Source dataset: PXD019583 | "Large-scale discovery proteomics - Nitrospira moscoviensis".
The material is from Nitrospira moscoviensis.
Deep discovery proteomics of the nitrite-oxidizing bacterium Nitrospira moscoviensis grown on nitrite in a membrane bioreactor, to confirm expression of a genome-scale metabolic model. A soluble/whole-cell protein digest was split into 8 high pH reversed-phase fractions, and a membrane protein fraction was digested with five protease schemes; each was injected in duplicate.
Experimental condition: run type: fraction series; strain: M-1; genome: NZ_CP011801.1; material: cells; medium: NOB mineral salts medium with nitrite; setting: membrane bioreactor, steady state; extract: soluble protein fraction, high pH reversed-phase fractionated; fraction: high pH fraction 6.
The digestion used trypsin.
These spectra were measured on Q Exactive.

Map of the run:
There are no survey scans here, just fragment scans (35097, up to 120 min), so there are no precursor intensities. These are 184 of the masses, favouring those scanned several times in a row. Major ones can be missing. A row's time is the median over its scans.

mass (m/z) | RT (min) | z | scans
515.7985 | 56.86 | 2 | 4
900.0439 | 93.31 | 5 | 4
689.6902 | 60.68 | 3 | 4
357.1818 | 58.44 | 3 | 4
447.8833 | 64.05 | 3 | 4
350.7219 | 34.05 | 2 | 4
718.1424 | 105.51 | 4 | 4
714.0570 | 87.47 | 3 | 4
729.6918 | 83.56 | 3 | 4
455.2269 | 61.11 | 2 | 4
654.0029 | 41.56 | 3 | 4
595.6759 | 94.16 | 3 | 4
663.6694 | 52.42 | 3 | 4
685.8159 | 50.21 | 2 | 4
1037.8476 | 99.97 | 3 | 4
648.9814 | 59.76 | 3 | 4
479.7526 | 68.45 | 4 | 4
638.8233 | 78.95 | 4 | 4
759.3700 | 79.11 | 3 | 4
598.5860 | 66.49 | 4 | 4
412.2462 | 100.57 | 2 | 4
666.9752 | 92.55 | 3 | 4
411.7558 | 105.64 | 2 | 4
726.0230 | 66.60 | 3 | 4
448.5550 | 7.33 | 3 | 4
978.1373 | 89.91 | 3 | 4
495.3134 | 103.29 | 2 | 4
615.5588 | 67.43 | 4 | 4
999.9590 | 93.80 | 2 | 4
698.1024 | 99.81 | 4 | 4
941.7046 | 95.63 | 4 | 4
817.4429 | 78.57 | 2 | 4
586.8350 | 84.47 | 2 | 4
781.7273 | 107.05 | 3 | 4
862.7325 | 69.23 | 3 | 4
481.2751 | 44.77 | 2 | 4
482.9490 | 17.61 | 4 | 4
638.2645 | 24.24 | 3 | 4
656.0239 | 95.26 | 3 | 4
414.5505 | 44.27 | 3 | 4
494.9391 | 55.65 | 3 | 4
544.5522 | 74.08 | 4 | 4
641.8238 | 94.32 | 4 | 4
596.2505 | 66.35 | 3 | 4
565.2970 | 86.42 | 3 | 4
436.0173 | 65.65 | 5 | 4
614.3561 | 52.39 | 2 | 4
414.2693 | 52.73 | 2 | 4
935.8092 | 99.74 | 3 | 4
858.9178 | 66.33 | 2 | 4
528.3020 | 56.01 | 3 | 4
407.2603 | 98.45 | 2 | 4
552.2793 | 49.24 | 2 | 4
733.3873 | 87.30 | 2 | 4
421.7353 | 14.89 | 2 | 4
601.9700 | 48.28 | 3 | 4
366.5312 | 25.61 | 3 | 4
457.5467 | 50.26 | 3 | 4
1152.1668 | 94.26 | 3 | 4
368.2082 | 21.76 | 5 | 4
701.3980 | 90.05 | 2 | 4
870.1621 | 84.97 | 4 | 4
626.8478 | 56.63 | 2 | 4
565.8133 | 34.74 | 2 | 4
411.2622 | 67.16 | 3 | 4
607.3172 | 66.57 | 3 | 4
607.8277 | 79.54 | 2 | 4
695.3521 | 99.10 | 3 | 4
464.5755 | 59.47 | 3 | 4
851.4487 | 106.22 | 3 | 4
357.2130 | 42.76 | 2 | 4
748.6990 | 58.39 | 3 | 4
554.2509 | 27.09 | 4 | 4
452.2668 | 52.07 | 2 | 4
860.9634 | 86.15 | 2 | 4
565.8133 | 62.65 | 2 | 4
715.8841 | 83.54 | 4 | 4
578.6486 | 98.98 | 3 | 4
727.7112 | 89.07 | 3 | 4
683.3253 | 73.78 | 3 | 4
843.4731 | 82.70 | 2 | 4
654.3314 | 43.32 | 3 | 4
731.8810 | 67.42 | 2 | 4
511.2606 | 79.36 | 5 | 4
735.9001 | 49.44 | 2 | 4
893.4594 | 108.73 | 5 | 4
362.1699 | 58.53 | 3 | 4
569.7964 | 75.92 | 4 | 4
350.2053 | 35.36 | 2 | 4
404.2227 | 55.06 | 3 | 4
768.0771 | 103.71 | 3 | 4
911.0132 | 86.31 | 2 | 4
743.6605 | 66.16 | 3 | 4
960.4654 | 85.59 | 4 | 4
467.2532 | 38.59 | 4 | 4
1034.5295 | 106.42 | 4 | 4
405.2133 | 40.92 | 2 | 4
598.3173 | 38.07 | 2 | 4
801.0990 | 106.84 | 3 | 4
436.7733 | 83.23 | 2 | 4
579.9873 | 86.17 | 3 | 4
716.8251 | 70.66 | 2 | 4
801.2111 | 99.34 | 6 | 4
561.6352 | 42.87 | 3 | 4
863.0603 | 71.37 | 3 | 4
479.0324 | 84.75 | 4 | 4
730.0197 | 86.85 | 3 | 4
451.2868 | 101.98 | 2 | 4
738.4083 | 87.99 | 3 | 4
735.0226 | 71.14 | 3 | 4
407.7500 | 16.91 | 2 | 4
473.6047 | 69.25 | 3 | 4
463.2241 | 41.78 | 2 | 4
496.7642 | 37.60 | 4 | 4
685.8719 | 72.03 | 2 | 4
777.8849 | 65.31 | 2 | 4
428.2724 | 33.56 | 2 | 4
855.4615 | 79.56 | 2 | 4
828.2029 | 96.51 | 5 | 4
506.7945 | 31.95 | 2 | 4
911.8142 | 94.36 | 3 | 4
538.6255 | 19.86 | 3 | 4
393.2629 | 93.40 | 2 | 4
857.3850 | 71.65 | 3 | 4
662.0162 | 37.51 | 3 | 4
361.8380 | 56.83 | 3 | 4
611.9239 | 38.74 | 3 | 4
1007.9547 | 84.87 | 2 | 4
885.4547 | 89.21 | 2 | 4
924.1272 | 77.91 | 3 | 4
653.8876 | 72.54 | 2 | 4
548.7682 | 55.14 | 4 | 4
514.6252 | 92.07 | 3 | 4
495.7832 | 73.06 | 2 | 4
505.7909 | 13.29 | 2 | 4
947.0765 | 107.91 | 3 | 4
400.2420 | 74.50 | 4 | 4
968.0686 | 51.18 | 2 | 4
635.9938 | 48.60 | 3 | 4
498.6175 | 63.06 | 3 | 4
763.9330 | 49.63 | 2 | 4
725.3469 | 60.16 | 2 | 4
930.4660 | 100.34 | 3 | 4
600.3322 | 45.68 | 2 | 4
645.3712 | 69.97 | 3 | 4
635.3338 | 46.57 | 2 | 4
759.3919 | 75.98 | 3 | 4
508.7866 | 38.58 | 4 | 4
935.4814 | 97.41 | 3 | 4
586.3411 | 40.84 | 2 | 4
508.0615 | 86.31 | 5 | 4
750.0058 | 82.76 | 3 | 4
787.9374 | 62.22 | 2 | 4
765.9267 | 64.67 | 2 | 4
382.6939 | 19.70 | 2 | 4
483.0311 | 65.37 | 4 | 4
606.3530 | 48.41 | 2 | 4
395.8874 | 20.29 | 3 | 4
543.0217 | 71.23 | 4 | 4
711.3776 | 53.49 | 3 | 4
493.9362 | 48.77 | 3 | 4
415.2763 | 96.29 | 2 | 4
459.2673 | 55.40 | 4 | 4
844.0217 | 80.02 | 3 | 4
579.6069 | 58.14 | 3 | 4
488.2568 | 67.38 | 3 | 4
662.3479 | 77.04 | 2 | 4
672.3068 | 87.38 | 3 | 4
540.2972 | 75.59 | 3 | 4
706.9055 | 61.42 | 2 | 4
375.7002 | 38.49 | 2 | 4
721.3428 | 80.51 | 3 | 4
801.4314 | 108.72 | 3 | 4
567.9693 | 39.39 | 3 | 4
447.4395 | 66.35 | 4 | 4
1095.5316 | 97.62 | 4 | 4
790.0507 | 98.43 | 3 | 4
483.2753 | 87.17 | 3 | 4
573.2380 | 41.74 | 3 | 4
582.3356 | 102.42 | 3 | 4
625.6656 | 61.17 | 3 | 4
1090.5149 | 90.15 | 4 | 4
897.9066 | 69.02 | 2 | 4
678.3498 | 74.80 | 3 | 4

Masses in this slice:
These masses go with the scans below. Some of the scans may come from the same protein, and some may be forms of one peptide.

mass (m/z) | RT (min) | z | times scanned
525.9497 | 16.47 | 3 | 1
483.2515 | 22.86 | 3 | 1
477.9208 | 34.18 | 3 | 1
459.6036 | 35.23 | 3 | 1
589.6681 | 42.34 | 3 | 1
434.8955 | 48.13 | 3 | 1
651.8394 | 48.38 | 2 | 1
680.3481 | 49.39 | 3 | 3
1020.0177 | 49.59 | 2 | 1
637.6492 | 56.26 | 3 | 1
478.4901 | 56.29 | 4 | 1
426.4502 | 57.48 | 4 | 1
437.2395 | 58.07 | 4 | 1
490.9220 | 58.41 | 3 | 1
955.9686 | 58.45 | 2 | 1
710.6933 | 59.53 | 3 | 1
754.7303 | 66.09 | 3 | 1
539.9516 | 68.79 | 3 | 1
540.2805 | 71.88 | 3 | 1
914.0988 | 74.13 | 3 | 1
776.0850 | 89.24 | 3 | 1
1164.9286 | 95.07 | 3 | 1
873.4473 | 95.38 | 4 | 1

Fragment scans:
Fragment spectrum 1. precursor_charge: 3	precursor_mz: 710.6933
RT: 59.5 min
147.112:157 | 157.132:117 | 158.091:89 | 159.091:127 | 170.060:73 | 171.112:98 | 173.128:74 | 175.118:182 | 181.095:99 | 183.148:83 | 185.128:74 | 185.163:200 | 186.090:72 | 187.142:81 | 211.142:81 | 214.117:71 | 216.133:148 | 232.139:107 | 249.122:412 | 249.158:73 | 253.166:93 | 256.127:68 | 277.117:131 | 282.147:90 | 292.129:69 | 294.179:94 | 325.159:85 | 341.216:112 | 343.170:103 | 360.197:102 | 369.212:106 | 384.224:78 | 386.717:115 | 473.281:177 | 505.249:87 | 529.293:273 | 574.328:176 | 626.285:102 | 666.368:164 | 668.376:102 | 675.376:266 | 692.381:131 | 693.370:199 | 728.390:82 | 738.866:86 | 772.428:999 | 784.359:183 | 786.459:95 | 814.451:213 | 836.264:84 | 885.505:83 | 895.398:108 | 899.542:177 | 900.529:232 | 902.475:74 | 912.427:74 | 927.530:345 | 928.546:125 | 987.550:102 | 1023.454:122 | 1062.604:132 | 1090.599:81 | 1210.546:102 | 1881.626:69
Peak labels: y1 = 147.112; y2 = 294.179; y5 = 626.285; y7 = 784.359; y8 = 912.427; b4 = 505.249; b7 = 814.451; b8 = 927.530; b9 = 1090.599; y8-NH3 = 895.398; y9-NH3 = 1023.454; a7 = 786.459; a8 = 899.542; a9 = 1062.604
Ranking: {"YANRVPLLYQQSAC(+57.02)ATFK": 0.99}

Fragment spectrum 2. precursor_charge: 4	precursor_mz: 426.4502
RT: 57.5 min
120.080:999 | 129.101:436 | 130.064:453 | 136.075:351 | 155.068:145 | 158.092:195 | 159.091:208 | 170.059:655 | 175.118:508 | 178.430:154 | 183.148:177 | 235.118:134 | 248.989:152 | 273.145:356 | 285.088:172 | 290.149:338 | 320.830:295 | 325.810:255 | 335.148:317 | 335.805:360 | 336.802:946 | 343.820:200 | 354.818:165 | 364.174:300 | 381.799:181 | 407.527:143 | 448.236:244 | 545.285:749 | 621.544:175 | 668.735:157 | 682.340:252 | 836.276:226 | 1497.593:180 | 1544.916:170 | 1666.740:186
Peak labels: none made
Ranking: none found

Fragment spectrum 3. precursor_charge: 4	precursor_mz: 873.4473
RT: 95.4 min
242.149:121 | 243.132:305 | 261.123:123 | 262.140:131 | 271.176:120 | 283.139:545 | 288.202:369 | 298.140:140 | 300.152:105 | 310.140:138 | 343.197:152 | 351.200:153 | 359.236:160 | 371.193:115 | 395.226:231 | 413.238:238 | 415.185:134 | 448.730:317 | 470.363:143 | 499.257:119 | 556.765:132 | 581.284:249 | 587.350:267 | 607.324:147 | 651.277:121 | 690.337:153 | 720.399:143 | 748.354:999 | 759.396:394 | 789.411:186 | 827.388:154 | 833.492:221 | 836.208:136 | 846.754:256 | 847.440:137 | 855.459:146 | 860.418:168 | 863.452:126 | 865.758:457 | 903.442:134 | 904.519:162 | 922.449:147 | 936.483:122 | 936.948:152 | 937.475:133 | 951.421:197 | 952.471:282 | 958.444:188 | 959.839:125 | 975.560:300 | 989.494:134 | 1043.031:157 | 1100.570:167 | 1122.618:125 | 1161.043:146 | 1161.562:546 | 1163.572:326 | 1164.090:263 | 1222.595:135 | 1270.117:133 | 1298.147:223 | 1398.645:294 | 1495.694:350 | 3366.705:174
Peak labels: y2 = 288.202; y5 = 587.350; y7 = 759.396; y8++ = 448.730; y9++ = 499.257; y10++ = 556.765; y17++ = 936.948; y19++ = 1043.031; y22++ = 1163.572; y24+++ = 846.754; y25+++ = 865.758; y26+++ = 903.442; y27+++ = 922.449; b2 = 243.132; b4 = 413.238; b26++ = 1298.147; y2-NH3 = 271.176; y7-H2O++ = 371.193; b4-H2O = 395.226; int GLA = 242.149; int EGI = 300.152
Ranking: {"ELLGLAEGIGPDGALLVRPSSAFDDTHGDAVEIR": 0.90}

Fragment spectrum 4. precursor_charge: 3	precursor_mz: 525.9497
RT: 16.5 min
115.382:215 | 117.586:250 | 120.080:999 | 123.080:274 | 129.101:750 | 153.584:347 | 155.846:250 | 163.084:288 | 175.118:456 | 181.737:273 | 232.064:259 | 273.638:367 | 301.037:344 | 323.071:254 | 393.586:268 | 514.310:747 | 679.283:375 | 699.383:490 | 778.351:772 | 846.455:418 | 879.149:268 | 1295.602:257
Peak labels: y1 = 175.118; y4 = 514.310; y6 = 699.383; y7 = 846.455; b5++ = 273.638; immonium F = 120.080
Ranking: {"KAAQM(+15.99)ALFGQPNKR": 0.90}

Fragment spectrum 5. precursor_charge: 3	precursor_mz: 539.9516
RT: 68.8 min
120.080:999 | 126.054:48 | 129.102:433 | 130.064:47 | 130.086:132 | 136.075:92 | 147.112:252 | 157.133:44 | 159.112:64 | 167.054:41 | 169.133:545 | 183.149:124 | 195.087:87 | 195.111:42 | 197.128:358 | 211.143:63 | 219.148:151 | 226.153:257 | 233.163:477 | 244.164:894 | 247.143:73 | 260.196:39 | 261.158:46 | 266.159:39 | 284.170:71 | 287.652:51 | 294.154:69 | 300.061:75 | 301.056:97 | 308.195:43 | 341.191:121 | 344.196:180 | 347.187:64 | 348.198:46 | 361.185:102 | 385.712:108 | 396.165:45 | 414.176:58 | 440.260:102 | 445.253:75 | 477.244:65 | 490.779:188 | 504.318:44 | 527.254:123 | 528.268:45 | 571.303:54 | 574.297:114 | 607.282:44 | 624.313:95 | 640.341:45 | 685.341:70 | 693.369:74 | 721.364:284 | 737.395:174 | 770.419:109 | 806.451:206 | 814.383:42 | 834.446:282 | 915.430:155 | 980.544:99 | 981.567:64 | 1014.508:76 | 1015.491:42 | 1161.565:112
Peak labels: y1 = 147.112; y2 = 284.170; y3 = 341.191; y4 = 440.260; y5 = 571.303; y6 = 685.341; y7 = 814.383; y8 = 915.430; y10 = 1161.565; b2 = 261.158; y1-H2O = 129.102; y1-NH3 = 130.086; y2-H2O = 266.159; a2 = 233.163; int VGH = 294.154; int PVF = 344.196; immonium F = 120.080
Ranking: {"FIPVFVTENMVGHK": 0.99}

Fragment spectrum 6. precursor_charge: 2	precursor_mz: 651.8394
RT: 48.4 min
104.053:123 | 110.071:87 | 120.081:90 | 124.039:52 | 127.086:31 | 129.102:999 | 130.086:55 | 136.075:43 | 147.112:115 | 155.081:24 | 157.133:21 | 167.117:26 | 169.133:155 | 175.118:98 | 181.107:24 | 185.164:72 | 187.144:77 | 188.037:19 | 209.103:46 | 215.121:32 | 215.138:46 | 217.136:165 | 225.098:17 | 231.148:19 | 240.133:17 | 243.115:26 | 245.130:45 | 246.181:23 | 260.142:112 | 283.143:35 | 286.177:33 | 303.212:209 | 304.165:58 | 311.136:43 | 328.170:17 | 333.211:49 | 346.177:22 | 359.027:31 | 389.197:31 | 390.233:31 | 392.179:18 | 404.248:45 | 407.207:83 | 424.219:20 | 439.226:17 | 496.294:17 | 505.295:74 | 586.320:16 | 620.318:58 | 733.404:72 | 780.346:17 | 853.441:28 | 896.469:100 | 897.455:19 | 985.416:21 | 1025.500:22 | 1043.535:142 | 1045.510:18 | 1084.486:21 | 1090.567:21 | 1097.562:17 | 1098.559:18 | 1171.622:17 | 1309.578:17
Peak labels: y1 = 147.112; y2 = 246.181; y3 = 333.211; y4 = 404.248; y5 = 505.295; y6 = 620.318; y7 = 733.404; y8 = 896.469; y9 = 1043.535; y10 = 1171.622; y10++ = 586.320; b2 = 260.142; b3 = 407.207; y1-H2O = 129.102; y1-NH3 = 130.086; b2-NH3 = 243.115; b3-H2O = 389.197; int YLD = 392.179; int FYL = 424.219; immonium M = 104.053; immonium F = 120.081; immonium Y = 136.075
Ranking: {"MKFYLDTASVK": 0.99}

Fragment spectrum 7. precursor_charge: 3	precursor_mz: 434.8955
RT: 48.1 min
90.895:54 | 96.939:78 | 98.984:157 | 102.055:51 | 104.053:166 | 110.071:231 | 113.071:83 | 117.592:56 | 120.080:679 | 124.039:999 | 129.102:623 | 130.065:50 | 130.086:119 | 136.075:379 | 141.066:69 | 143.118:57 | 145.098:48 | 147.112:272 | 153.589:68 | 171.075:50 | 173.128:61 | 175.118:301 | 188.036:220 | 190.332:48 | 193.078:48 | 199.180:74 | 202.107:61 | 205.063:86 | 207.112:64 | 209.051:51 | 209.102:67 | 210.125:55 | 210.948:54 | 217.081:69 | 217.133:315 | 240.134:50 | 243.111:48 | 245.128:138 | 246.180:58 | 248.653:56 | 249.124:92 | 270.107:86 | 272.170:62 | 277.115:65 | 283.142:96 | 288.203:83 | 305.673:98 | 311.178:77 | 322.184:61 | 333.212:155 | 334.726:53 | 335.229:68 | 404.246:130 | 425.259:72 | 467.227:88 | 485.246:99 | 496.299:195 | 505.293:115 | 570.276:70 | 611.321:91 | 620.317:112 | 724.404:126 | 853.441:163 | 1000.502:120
Same neutral mass as scan 6, in a different charge state and at about the same time. The peaks in common include that scan's y1, y2, y3, y4, y5 and y6.
Peak labels: y1 = 147.112; y2 = 246.180; y3 = 333.212; y4 = 404.246; y5 = 505.293; y6 = 620.317; b4 = 570.276; y1-H2O = 129.102; y1-NH3 = 130.086; b2-NH3 = 243.111; immonium M = 104.053; immonium F = 120.080; immonium Y = 136.075
Ranking: {"MKFYLDTASVK": 0.99}
Probable second peptide in the scan: GM(+15.99)PFELDAHLR [z=3] - y1 = 175.118; b2 = 205.063; y2 = 288.203; y3 = 425.259; y4 = 496.299; y5 = 611.321; y6 = 724.404; y7 = 853.441

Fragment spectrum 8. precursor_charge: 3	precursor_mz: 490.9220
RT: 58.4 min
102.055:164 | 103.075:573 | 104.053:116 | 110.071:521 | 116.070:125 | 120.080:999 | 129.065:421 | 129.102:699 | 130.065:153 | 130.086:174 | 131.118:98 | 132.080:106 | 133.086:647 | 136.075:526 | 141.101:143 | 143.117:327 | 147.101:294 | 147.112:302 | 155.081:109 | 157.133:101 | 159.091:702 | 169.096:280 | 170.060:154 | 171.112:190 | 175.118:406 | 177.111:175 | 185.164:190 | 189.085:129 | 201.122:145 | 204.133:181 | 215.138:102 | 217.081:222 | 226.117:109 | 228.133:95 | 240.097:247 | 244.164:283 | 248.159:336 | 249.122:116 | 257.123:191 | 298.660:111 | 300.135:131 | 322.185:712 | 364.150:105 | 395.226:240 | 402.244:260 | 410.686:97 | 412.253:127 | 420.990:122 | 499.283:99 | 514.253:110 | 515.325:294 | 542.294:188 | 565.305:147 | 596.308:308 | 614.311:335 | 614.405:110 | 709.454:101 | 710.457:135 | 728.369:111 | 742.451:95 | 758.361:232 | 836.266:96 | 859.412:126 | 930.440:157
Peak labels: y1 = 147.112; y2 = 248.159; y3 = 395.226; y4 = 542.294; y6 = 758.361; y1-H2O = 129.102; y1-NH3 = 130.086; y2-NH3++ = 116.070; b5-H2O = 596.308; b5-H2O++ = 298.660; immonium E = 102.055; immonium F = 120.080
Ranking: {"QREISVSEFFTK": 0.85}

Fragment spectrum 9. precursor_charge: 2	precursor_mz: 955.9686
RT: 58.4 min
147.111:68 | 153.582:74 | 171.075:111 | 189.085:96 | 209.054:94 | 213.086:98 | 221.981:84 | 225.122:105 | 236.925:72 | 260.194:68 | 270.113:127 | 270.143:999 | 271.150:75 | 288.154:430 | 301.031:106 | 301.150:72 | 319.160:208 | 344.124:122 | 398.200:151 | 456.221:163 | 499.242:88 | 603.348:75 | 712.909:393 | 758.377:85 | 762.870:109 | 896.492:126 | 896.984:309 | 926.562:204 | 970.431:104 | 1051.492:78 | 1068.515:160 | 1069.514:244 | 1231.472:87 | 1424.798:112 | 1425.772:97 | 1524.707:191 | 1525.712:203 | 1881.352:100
Peak labels: y1 = 147.111; y3 = 319.160; y4 = 456.221; y10 = 1068.515; y14 = 1524.707; y14++ = 762.870; b2 = 189.085; b3 = 288.154; y3-H2O = 301.150; y10-NH3 = 1051.492; b2-H2O = 171.075; b3-H2O = 270.143; int PD = 213.086; int PDM = 344.124; y14 isotope = 1525.712
Ranking: {"STVVPDMIGHTFAVHN(+0.98)GK": 0.80}

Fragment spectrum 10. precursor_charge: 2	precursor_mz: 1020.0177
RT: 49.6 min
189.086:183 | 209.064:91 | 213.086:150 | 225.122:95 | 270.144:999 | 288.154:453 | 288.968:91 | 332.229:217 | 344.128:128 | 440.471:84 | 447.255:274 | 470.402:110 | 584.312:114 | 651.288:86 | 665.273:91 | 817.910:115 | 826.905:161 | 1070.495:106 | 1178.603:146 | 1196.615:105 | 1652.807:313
Peak labels: y3 = 332.229; y4 = 447.255; y5 = 584.312; y11 = 1196.615; y15 = 1652.807; y15++ = 826.905; b2 = 189.086; b3 = 288.154; y11-H2O = 1178.603; y15-H2O++ = 817.910; b3-H2O = 270.144; int PD = 213.086; int PDM = 344.128; int PDMIGH = 651.288
Ranking: {"STVVPDMIGHTFAVHN(+0.98)GKK": 0.90}

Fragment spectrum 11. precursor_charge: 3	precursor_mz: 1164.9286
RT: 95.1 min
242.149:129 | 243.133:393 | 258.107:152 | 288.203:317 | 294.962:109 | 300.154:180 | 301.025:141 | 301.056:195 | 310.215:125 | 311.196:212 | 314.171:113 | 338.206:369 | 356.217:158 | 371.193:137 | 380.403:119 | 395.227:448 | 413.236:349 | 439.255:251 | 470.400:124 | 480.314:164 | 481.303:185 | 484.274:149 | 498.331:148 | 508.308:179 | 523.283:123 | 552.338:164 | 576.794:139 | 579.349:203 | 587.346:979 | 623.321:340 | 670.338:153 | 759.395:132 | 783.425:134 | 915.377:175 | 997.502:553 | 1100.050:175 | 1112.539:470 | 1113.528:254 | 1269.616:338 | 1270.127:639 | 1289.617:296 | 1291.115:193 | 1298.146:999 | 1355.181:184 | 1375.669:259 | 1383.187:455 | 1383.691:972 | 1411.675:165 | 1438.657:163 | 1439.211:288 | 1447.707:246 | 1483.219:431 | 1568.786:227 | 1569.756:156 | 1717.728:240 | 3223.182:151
Peak labels: y2 = 288.203; y5 = 587.346; y7 = 759.395; y9 = 997.502; y10 = 1112.539; y24++ = 1269.616; y27++ = 1383.187; y28++ = 1447.707; y29++ = 1483.219; b2 = 243.133; b3 = 356.217; b4 = 413.236; b8 = 783.425; b26++ = 1298.146; y7-H2O++ = 371.193; y25-NH3++ = 1289.617; y28-NH3++ = 1439.211; b3-H2O = 338.206; b4-H2O = 395.227; b5-H2O = 508.308; b6-H2O = 579.349; int GLA = 242.149; int AEG = 258.107; int EGI = 300.154; int LAE = 314.171; y24++ isotope = 1270.127; y27++ isotope = 1383.691
Ranking: {"ELLGLAEGIGPDGALLVRPSSAFDDTHGDAVEIR picked at isotope +2": 0.90}

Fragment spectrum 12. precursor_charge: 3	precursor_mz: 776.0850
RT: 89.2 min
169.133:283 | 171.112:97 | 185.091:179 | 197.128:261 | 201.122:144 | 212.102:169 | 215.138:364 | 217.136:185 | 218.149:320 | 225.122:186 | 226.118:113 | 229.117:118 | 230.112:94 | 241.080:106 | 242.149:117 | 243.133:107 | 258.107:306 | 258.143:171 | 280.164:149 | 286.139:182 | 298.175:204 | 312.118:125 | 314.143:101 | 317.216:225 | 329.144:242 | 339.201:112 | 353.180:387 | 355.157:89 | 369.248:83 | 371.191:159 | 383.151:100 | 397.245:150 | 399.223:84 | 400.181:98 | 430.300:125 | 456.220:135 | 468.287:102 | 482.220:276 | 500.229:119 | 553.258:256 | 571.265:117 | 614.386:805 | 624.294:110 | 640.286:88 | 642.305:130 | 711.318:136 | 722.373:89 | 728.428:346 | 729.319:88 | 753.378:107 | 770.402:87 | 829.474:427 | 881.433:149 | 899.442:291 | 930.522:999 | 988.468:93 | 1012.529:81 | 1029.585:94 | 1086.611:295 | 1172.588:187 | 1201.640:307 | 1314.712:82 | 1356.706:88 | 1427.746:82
Peak labels: y2 = 218.149; y3 = 317.216; y4 = 430.300; y6 = 614.386; y7 = 728.428; y8 = 829.474; y9 = 930.522; y10 = 1029.585; y11 = 1086.611; y12 = 1201.640; y13 = 1314.712; b2 = 243.133; b3 = 371.191; b4 = 500.229; b5 = 571.265; b6 = 642.305; b9 = 899.442; b10 = 1012.529; y2-NH3 = 201.122; b2-H2O = 225.122; b3-H2O = 353.180; b4-H2O = 482.220; b5-H2O = 553.258; b6-H2O = 624.294; b7-H2O = 711.318; b9-H2O = 881.433; a2 = 215.138; parent-NH3+++ = 770.402; int LG = 171.112; int PS = 185.091; int NP = 212.102; int LD = 229.117; int AAS = 230.112; int IQ = 242.149; int QE = 258.107; int SLG = 258.143; int PSL-H2O = 280.164; int LDG = 286.139; int PSL = 298.175; int QEA = 329.144; int PSLV = 397.245; int GLLD = 399.223; int QEAA = 400.181
Ranking: {"EIQEAASLGLLDGVTTNPSLVAK": 0.99}
Probable second peptide in the scan: LMQTIANQAAIAIEHTTLMEK [z=3] - y6 = 722.373; y8 = 988.468; y10 = 1172.588; y12 = 1356.706; y13 = 1427.746

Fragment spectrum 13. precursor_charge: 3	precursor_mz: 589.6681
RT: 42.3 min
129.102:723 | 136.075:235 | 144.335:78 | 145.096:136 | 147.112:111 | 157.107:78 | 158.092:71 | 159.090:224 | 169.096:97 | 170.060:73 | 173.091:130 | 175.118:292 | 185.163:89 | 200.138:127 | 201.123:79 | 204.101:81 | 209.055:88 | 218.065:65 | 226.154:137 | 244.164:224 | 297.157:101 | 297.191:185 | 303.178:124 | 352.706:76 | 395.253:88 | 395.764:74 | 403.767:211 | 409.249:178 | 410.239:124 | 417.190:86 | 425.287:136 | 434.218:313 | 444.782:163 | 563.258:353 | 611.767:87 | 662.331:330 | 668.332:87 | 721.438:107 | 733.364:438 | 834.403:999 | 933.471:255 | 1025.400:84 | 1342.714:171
Peak labels: y1 = 175.118; y3 = 303.178; y4 = 434.218; y5 = 563.258; y6 = 662.331; y7 = 733.364; y8 = 834.403; y9 = 933.471; y13 = 1342.714; b2 = 226.154; b3 = 297.191; b4 = 425.287; b7 = 721.438; y1-H2O = 157.107; y1-NH3 = 158.092; y4-NH3 = 417.190; b7-NH3++ = 352.706; b8-NH3++ = 409.249; int TA-CO = 145.096; int PA = 169.096; int TA = 173.091; int AK = 200.138; int VT = 201.123; int PAQ = 297.157; int PAQL = 410.239
Ranking: {"KPAKPAQLVTAVEMGAR": 0.99}

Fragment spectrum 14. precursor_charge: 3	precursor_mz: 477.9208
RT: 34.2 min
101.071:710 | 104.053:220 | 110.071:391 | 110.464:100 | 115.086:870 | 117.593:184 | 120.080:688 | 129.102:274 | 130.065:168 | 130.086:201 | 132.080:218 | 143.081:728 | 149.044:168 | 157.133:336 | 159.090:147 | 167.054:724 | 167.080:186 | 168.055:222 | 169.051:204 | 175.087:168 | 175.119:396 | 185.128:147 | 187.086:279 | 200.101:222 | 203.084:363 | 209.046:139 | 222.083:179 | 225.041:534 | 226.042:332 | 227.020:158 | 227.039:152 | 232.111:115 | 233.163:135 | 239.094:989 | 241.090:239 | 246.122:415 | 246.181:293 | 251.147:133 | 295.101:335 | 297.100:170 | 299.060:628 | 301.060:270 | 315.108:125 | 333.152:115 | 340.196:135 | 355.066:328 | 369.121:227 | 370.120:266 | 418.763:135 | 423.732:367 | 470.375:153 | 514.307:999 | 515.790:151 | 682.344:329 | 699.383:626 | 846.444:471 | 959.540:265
Against scan 4, this peptide measures about 144.09 Da lighter. Shared peaks include that scan's y1, y4, y6 and y7.
Peak labels: y1 = 175.119; y4 = 514.307; y6 = 699.383; y7 = 846.444; y7++ = 423.732; y8 = 959.540; y9++ = 515.790; b2 = 143.081; a2 = 115.086; int FGQ = 333.152; int PNK = 340.196; immonium Q = 101.071; immonium M = 104.053; immonium F = 120.080
Ranking: {"AAQMALFGQPNKR": 0.99}

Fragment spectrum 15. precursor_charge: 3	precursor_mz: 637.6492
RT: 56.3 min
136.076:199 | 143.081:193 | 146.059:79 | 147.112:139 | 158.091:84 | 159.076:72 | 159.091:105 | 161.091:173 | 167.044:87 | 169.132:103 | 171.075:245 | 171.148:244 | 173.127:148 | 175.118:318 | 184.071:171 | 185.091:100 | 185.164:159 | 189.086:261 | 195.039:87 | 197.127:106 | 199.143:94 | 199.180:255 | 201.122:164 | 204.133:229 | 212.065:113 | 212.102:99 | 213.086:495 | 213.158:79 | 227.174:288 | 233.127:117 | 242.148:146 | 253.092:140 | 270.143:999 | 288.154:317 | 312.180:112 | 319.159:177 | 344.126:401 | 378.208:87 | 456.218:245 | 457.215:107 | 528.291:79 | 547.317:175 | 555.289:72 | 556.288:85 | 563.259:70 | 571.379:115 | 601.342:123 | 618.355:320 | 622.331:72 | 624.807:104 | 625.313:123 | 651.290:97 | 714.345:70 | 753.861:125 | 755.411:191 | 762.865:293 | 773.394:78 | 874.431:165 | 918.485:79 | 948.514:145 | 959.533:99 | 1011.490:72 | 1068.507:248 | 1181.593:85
Against scan 10, this peptide measures about 128.10 Da lighter. The peaks in common include that scan's b2 and b3. Shifted by that mass, divided by the ion's charge: scan 10's y3 to 204.133 (y2 here), y4 to 319.159 (y3 here), y5 to 456.218 (y4 here), y11 to 1068.507 (y10 here), y15++ to 762.865 (y14++ here).
Peak labels: y1 = 147.112; y2 = 204.133; y3 = 319.159; y4 = 456.218; y5 = 555.289; y7 = 773.394; y8 = 874.431; y9 = 1011.490; y10 = 1068.507; y11 = 1181.593; y13++ = 714.345; y14++ = 762.865; b2 = 189.086; b3 = 288.154; y14-H2O++ = 753.861; b2-H2O = 171.075; b3-H2O = 270.143; a2 = 161.091; int PDM = 344.126; int HTFA = 457.215; int PDMIGH = 651.290
Ranking: {"STVVPDMIGHTFAVHN(+0.98)GK": 0.99}

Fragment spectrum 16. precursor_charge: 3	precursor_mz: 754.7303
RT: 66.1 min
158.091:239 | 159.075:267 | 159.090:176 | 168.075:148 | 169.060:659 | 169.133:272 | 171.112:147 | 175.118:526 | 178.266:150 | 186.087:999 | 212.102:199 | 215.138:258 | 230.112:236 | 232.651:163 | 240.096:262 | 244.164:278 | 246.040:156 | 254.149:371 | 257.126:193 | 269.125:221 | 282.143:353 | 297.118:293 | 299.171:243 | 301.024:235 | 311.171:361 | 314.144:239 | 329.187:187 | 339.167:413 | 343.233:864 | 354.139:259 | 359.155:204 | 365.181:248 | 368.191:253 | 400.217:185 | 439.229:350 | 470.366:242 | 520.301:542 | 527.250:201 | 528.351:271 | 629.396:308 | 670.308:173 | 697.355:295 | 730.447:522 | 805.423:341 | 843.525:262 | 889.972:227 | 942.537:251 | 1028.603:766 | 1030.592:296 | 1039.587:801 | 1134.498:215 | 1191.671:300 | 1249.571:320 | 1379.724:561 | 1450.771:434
Peak labels: y3 = 343.233; y5 = 528.351; y6 = 629.396; y7 = 730.447; y8 = 843.525; y10 = 1028.603; y11 = 1191.671; y13 = 1379.724; y14 = 1450.771; y18++ = 889.972; b2 = 186.087; b3 = 314.144; b2-H2O = 168.075; b2-NH3 = 169.060; b3-NH3 = 297.118; b4-NH3 = 354.139; a2 = 158.091; int SA = 159.075; int GI = 171.112; int SAA-H2O = 212.102; int LT = 215.138; int SAA = 230.112; int QQ = 257.126; int QGI = 299.171; int GQLT = 400.217
Ranking: {"GQQGIGISAAGMYGQLTTGKPVK": 0.99}

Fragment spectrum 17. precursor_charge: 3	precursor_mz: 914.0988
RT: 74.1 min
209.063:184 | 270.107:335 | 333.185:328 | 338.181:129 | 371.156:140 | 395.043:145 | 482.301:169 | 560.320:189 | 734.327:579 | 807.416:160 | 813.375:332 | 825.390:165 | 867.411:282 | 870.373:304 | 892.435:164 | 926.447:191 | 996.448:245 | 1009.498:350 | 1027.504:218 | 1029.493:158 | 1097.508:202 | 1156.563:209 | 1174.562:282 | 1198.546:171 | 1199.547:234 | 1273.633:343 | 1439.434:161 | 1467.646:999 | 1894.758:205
Peak labels: y3 = 333.185; y5 = 560.320; y7 = 867.411; y8 = 996.448; y9 = 1097.508; y10 = 1198.546; y13 = 1467.646; y13++ = 734.327; b8 = 813.375; b9 = 926.447; b10 = 1027.504; b11 = 1174.562; b12 = 1273.633; b10-H2O = 1009.498; b11-H2O = 1156.563; int PGD = 270.107; int PGDT = 371.156; y10 isotope = 1199.547
Ranking: {"TTVSTAHDITFVPGDTTEC(+57.02)FNLGTR": 0.90}

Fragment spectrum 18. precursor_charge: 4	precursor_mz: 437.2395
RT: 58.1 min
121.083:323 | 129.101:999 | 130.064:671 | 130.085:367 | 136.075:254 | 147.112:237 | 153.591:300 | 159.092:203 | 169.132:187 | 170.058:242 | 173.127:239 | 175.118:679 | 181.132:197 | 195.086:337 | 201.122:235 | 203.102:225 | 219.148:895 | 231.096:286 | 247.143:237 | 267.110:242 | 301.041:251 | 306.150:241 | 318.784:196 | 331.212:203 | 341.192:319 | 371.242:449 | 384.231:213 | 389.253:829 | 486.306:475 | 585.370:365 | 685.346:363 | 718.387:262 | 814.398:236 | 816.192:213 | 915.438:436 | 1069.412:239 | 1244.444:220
Compared with scan 5, this peptide measures about 128.10 Da heavier. The peaks in common include that scan's y1, y3, y6, y7 and y8. Moved by the same mass: scan 5's b2 to 389.253 (b3 here).
Peak labels: y1 = 147.112; y3 = 341.192; y6 = 685.346; y7 = 814.398; y8 = 915.438; b3 = 389.253; b4 = 486.306; b5 = 585.370; y1-H2O = 129.101; y1-NH3 = 130.085; b3-H2O = 371.242
Ranking: {"KFIPVFVTENMVGHK": 0.99}

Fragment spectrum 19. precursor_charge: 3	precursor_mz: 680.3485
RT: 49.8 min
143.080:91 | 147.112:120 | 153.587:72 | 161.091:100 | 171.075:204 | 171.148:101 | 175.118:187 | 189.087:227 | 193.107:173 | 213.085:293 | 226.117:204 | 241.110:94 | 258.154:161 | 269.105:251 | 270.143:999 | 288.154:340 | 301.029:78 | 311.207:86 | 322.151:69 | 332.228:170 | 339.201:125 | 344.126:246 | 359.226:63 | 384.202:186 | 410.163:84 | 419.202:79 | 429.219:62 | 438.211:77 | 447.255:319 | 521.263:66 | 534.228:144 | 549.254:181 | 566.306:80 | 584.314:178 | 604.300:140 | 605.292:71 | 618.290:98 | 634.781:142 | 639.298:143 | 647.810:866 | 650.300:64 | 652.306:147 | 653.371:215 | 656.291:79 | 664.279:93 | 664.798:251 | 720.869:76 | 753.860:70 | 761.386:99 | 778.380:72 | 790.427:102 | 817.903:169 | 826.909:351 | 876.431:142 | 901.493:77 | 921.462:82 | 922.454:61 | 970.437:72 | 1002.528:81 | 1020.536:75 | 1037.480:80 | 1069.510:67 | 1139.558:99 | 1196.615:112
The same neutral mass as scan 10, in a different charge state and at about the same time. Recurring here: scan 10's b2, b3, y3, y4, y5, y11 and y15++.
Peak labels: y1 = 147.112; y3 = 332.228; y4 = 447.255; y5 = 584.314; y8 = 901.493; y9 = 1002.528; y11 = 1196.615; y13++ = 720.869; y14++ = 778.380; y15++ = 826.909; b2 = 189.087; b3 = 288.154; y15-H2O++ = 817.903; b2-H2O = 171.075; b3-H2O = 270.143; a2 = 161.091; int PDM = 344.126
Ranking: {"STVVPDMIGHTFAVHN(+0.98)GKK": 0.99}

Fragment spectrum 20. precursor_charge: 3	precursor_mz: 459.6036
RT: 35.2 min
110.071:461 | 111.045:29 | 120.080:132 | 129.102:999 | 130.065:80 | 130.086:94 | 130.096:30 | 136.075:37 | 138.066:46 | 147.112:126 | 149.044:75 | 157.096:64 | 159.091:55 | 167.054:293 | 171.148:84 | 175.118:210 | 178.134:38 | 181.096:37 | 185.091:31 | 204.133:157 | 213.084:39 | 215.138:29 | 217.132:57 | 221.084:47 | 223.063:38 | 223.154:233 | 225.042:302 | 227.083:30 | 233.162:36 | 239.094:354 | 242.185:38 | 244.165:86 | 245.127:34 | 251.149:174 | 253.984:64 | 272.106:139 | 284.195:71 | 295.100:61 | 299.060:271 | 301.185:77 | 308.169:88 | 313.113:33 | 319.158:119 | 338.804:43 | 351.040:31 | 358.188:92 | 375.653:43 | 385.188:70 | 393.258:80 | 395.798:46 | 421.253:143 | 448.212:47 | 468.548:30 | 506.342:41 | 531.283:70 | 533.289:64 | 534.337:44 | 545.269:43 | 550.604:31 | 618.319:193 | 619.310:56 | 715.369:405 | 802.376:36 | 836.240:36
Peak labels: y1 = 175.118; y4 = 531.283; y5 = 618.319; y6 = 715.369; y6++ = 358.188; b2 = 251.149; b3 = 308.169; b4 = 421.253; b5 = 534.337; a2 = 223.154; a4 = 393.258; a5 = 506.342; int LGL = 284.195; immonium H = 110.071
Ranking: {"HLGLLKPSLNER": 0.99}

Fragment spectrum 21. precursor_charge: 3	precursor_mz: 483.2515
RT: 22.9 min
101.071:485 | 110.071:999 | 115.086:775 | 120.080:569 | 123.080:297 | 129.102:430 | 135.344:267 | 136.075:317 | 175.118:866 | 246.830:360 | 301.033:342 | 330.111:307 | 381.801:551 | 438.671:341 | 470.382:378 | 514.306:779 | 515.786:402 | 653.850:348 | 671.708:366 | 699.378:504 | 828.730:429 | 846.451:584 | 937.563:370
Against scan 14, the neutral mass is about 15.99 Da heavier. Shared peaks include that scan's y1, y4, y6, y7 and y9++.
Peak labels: y1 = 175.118; y4 = 514.306; y6 = 699.378; y7 = 846.451; y9++ = 515.786; a2 = 115.086; immonium Q = 101.071; immonium F = 120.080
Ranking: {"AAQM(+15.99)ALFGQPNKR": 0.90}

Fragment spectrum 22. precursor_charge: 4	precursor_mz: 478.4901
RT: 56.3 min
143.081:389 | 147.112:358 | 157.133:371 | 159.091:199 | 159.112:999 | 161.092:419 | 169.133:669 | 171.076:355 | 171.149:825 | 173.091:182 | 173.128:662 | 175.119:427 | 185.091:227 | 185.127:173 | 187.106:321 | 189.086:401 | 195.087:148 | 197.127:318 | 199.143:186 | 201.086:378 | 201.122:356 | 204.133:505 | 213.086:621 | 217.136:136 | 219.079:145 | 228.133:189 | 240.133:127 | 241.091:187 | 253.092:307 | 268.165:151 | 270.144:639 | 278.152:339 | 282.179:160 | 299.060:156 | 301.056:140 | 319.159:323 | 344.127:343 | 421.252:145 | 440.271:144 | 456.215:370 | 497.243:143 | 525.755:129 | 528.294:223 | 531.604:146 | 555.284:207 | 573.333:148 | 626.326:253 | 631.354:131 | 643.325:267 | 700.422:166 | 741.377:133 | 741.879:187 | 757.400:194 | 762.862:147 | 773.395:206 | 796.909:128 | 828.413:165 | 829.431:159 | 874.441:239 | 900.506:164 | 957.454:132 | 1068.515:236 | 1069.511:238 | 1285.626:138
The same neutral mass as scan 15, in a different charge state and at about the same time. Recurring here: scan 15's y2, y3, y4, y5, y7, y8, y10 and y14++.
Peak labels: y1 = 147.112; y2 = 204.133; y3 = 319.159; y4 = 456.215; y5 = 555.284; y5++ = 278.152; y6 = 626.326; y7 = 773.395; y8 = 874.441; y10 = 1068.515; y14++ = 762.862; b2 = 189.086; b12 = 1285.626; b12++ = 643.325; b15++ = 796.909; b15+++ = 531.604; y2-NH3 = 187.106; y9-H2O++ = 497.243; y10-H2O++ = 525.755; b2-H2O = 171.076; b3-H2O = 270.144; a2 = 161.092; int PDM = 344.127; y10 isotope = 1069.511
Ranking: {"STVVPDMIGHTFAVHN(+0.98)GK": 0.99}

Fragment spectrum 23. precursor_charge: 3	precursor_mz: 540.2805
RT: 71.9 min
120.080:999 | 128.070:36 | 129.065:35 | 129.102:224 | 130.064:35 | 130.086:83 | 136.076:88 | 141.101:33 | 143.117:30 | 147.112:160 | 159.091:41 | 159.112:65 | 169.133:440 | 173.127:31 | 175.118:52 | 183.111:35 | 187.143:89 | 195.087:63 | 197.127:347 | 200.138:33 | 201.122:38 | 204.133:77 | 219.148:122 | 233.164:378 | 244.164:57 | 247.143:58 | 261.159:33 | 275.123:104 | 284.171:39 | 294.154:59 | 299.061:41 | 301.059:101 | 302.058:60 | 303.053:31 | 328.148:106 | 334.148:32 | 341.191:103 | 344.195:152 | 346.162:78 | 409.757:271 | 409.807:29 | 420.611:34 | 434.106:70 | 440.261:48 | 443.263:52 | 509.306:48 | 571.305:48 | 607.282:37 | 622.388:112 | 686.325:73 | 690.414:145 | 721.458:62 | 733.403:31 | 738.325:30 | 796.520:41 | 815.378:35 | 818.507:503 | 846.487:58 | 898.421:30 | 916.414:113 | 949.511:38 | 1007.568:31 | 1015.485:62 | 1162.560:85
Relative to scan 5, the neutral mass is about 0.99 Da heavier. Recurring here: scan 5's b2, y1, y2, y3, y4 and y5. Moved by the same mass: that scan's y6 to 686.325, y7 to 815.378, y8 to 916.414, y10 to 1162.560.
Peak labels: y1 = 147.112; y2 = 284.171; y3 = 341.191; y4 = 440.261; y5 = 571.305; y6 = 686.325; y7 = 815.378; y8 = 916.414; y9 = 1015.485; y10 = 1162.560; b2 = 261.159; y1-H2O = 129.102; y1-NH3 = 130.086; a2 = 233.164; int VGH = 294.154; int PVF = 344.195; int PVFV = 443.263; immonium F = 120.080
Ranking: {"FIPVFVTEN(+0.98)MVGHK": 0.99}

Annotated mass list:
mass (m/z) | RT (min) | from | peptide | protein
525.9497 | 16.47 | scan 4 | KAAQM(+15.99)ALFGQPNKR | top6B
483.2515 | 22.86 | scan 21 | AAQM(+15.99)ALFGQPNKR | top6B
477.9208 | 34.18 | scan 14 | AAQMALFGQPNKR | top6B
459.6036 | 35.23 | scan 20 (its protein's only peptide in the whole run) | HLGLLKPSLNER | Rieske domain-containing protein (A0A088N9K0) (rests on one peptide)
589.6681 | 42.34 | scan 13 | KPAKPAQLVTAVEMGAR | top6B
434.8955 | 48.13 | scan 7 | MKFYLDTASVK | tal
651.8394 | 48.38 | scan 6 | MKFYLDTASVK | tal
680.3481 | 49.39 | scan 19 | STVVPDMIGHTFAVHN(+0.98)GKK | rpsS
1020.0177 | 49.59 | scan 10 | STVVPDMIGHTFAVHN(+0.98)GKK | rpsS
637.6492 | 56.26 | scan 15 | STVVPDMIGHTFAVHN(+0.98)GK | rpsS
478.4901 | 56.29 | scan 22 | STVVPDMIGHTFAVHN(+0.98)GK | rpsS
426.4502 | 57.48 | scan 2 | not assigned | -
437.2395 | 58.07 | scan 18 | KFIPVFVTENMVGHK | rpsS
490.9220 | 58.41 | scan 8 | QREISVSEFFTK | top6B
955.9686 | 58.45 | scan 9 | STVVPDMIGHTFAVHN(+0.98)GK (uncertain) | rpsS, if the peptide is right
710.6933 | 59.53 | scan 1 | YANRVPLLYQQSAC(+57.02)ATFK | top6B
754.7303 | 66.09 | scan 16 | GQQGIGISAAGMYGQLTTGKPVK | top6B
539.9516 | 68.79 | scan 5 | FIPVFVTENMVGHK | rpsS
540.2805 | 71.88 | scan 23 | FIPVFVTEN(+0.98)MVGHK | rpsS
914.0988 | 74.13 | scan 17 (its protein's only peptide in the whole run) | TTVSTAHDITFVPGDTTEC(+57.02)FNLGTR | Uncharacterized protein (A0A0K2GJN6) (rests on one peptide)
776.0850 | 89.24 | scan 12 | EIQEAASLGLLDGVTTNPSLVAK | tal
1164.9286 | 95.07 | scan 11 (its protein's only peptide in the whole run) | ELLGLAEGIGPDGALLVRPSSAFDDTHGDAVEIR picked at isotope +2 | biotin--[biotin carboxyl-carrier protein] ligase (A0A0K2GD54) (rests on one peptide)
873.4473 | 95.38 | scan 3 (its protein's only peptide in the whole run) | ELLGLAEGIGPDGALLVRPSSAFDDTHGDAVEIR | biotin--[biotin carboxyl-carrier protein] ligase (A0A0K2GD54) (rests on one peptide)

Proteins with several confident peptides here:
- Scans 1, 4, 8, 13, 14, 16 and 21: 6 peptides of Type 2 DNA topoisomerase 6 subunit B (top6B, A0A0K2GCK6). These scans cover residues 30-58, 155-177, 439-456 and 652-665 of its 681 residues.
- Scans 5, 10, 15, 18, 19, 22 and 23: 4 peptides of Small ribosomal subunit protein uS19 (rpsS, A0A0K2G9L0). These scans cover residues 38-70 of its 95 residues. Scan 9 may belong here too.
- Scans 6, 7 and 12: 2 peptides of Probable transaldolase (tal, A0A0K2G788). These scans cover residues 1-34 of its 215 residues.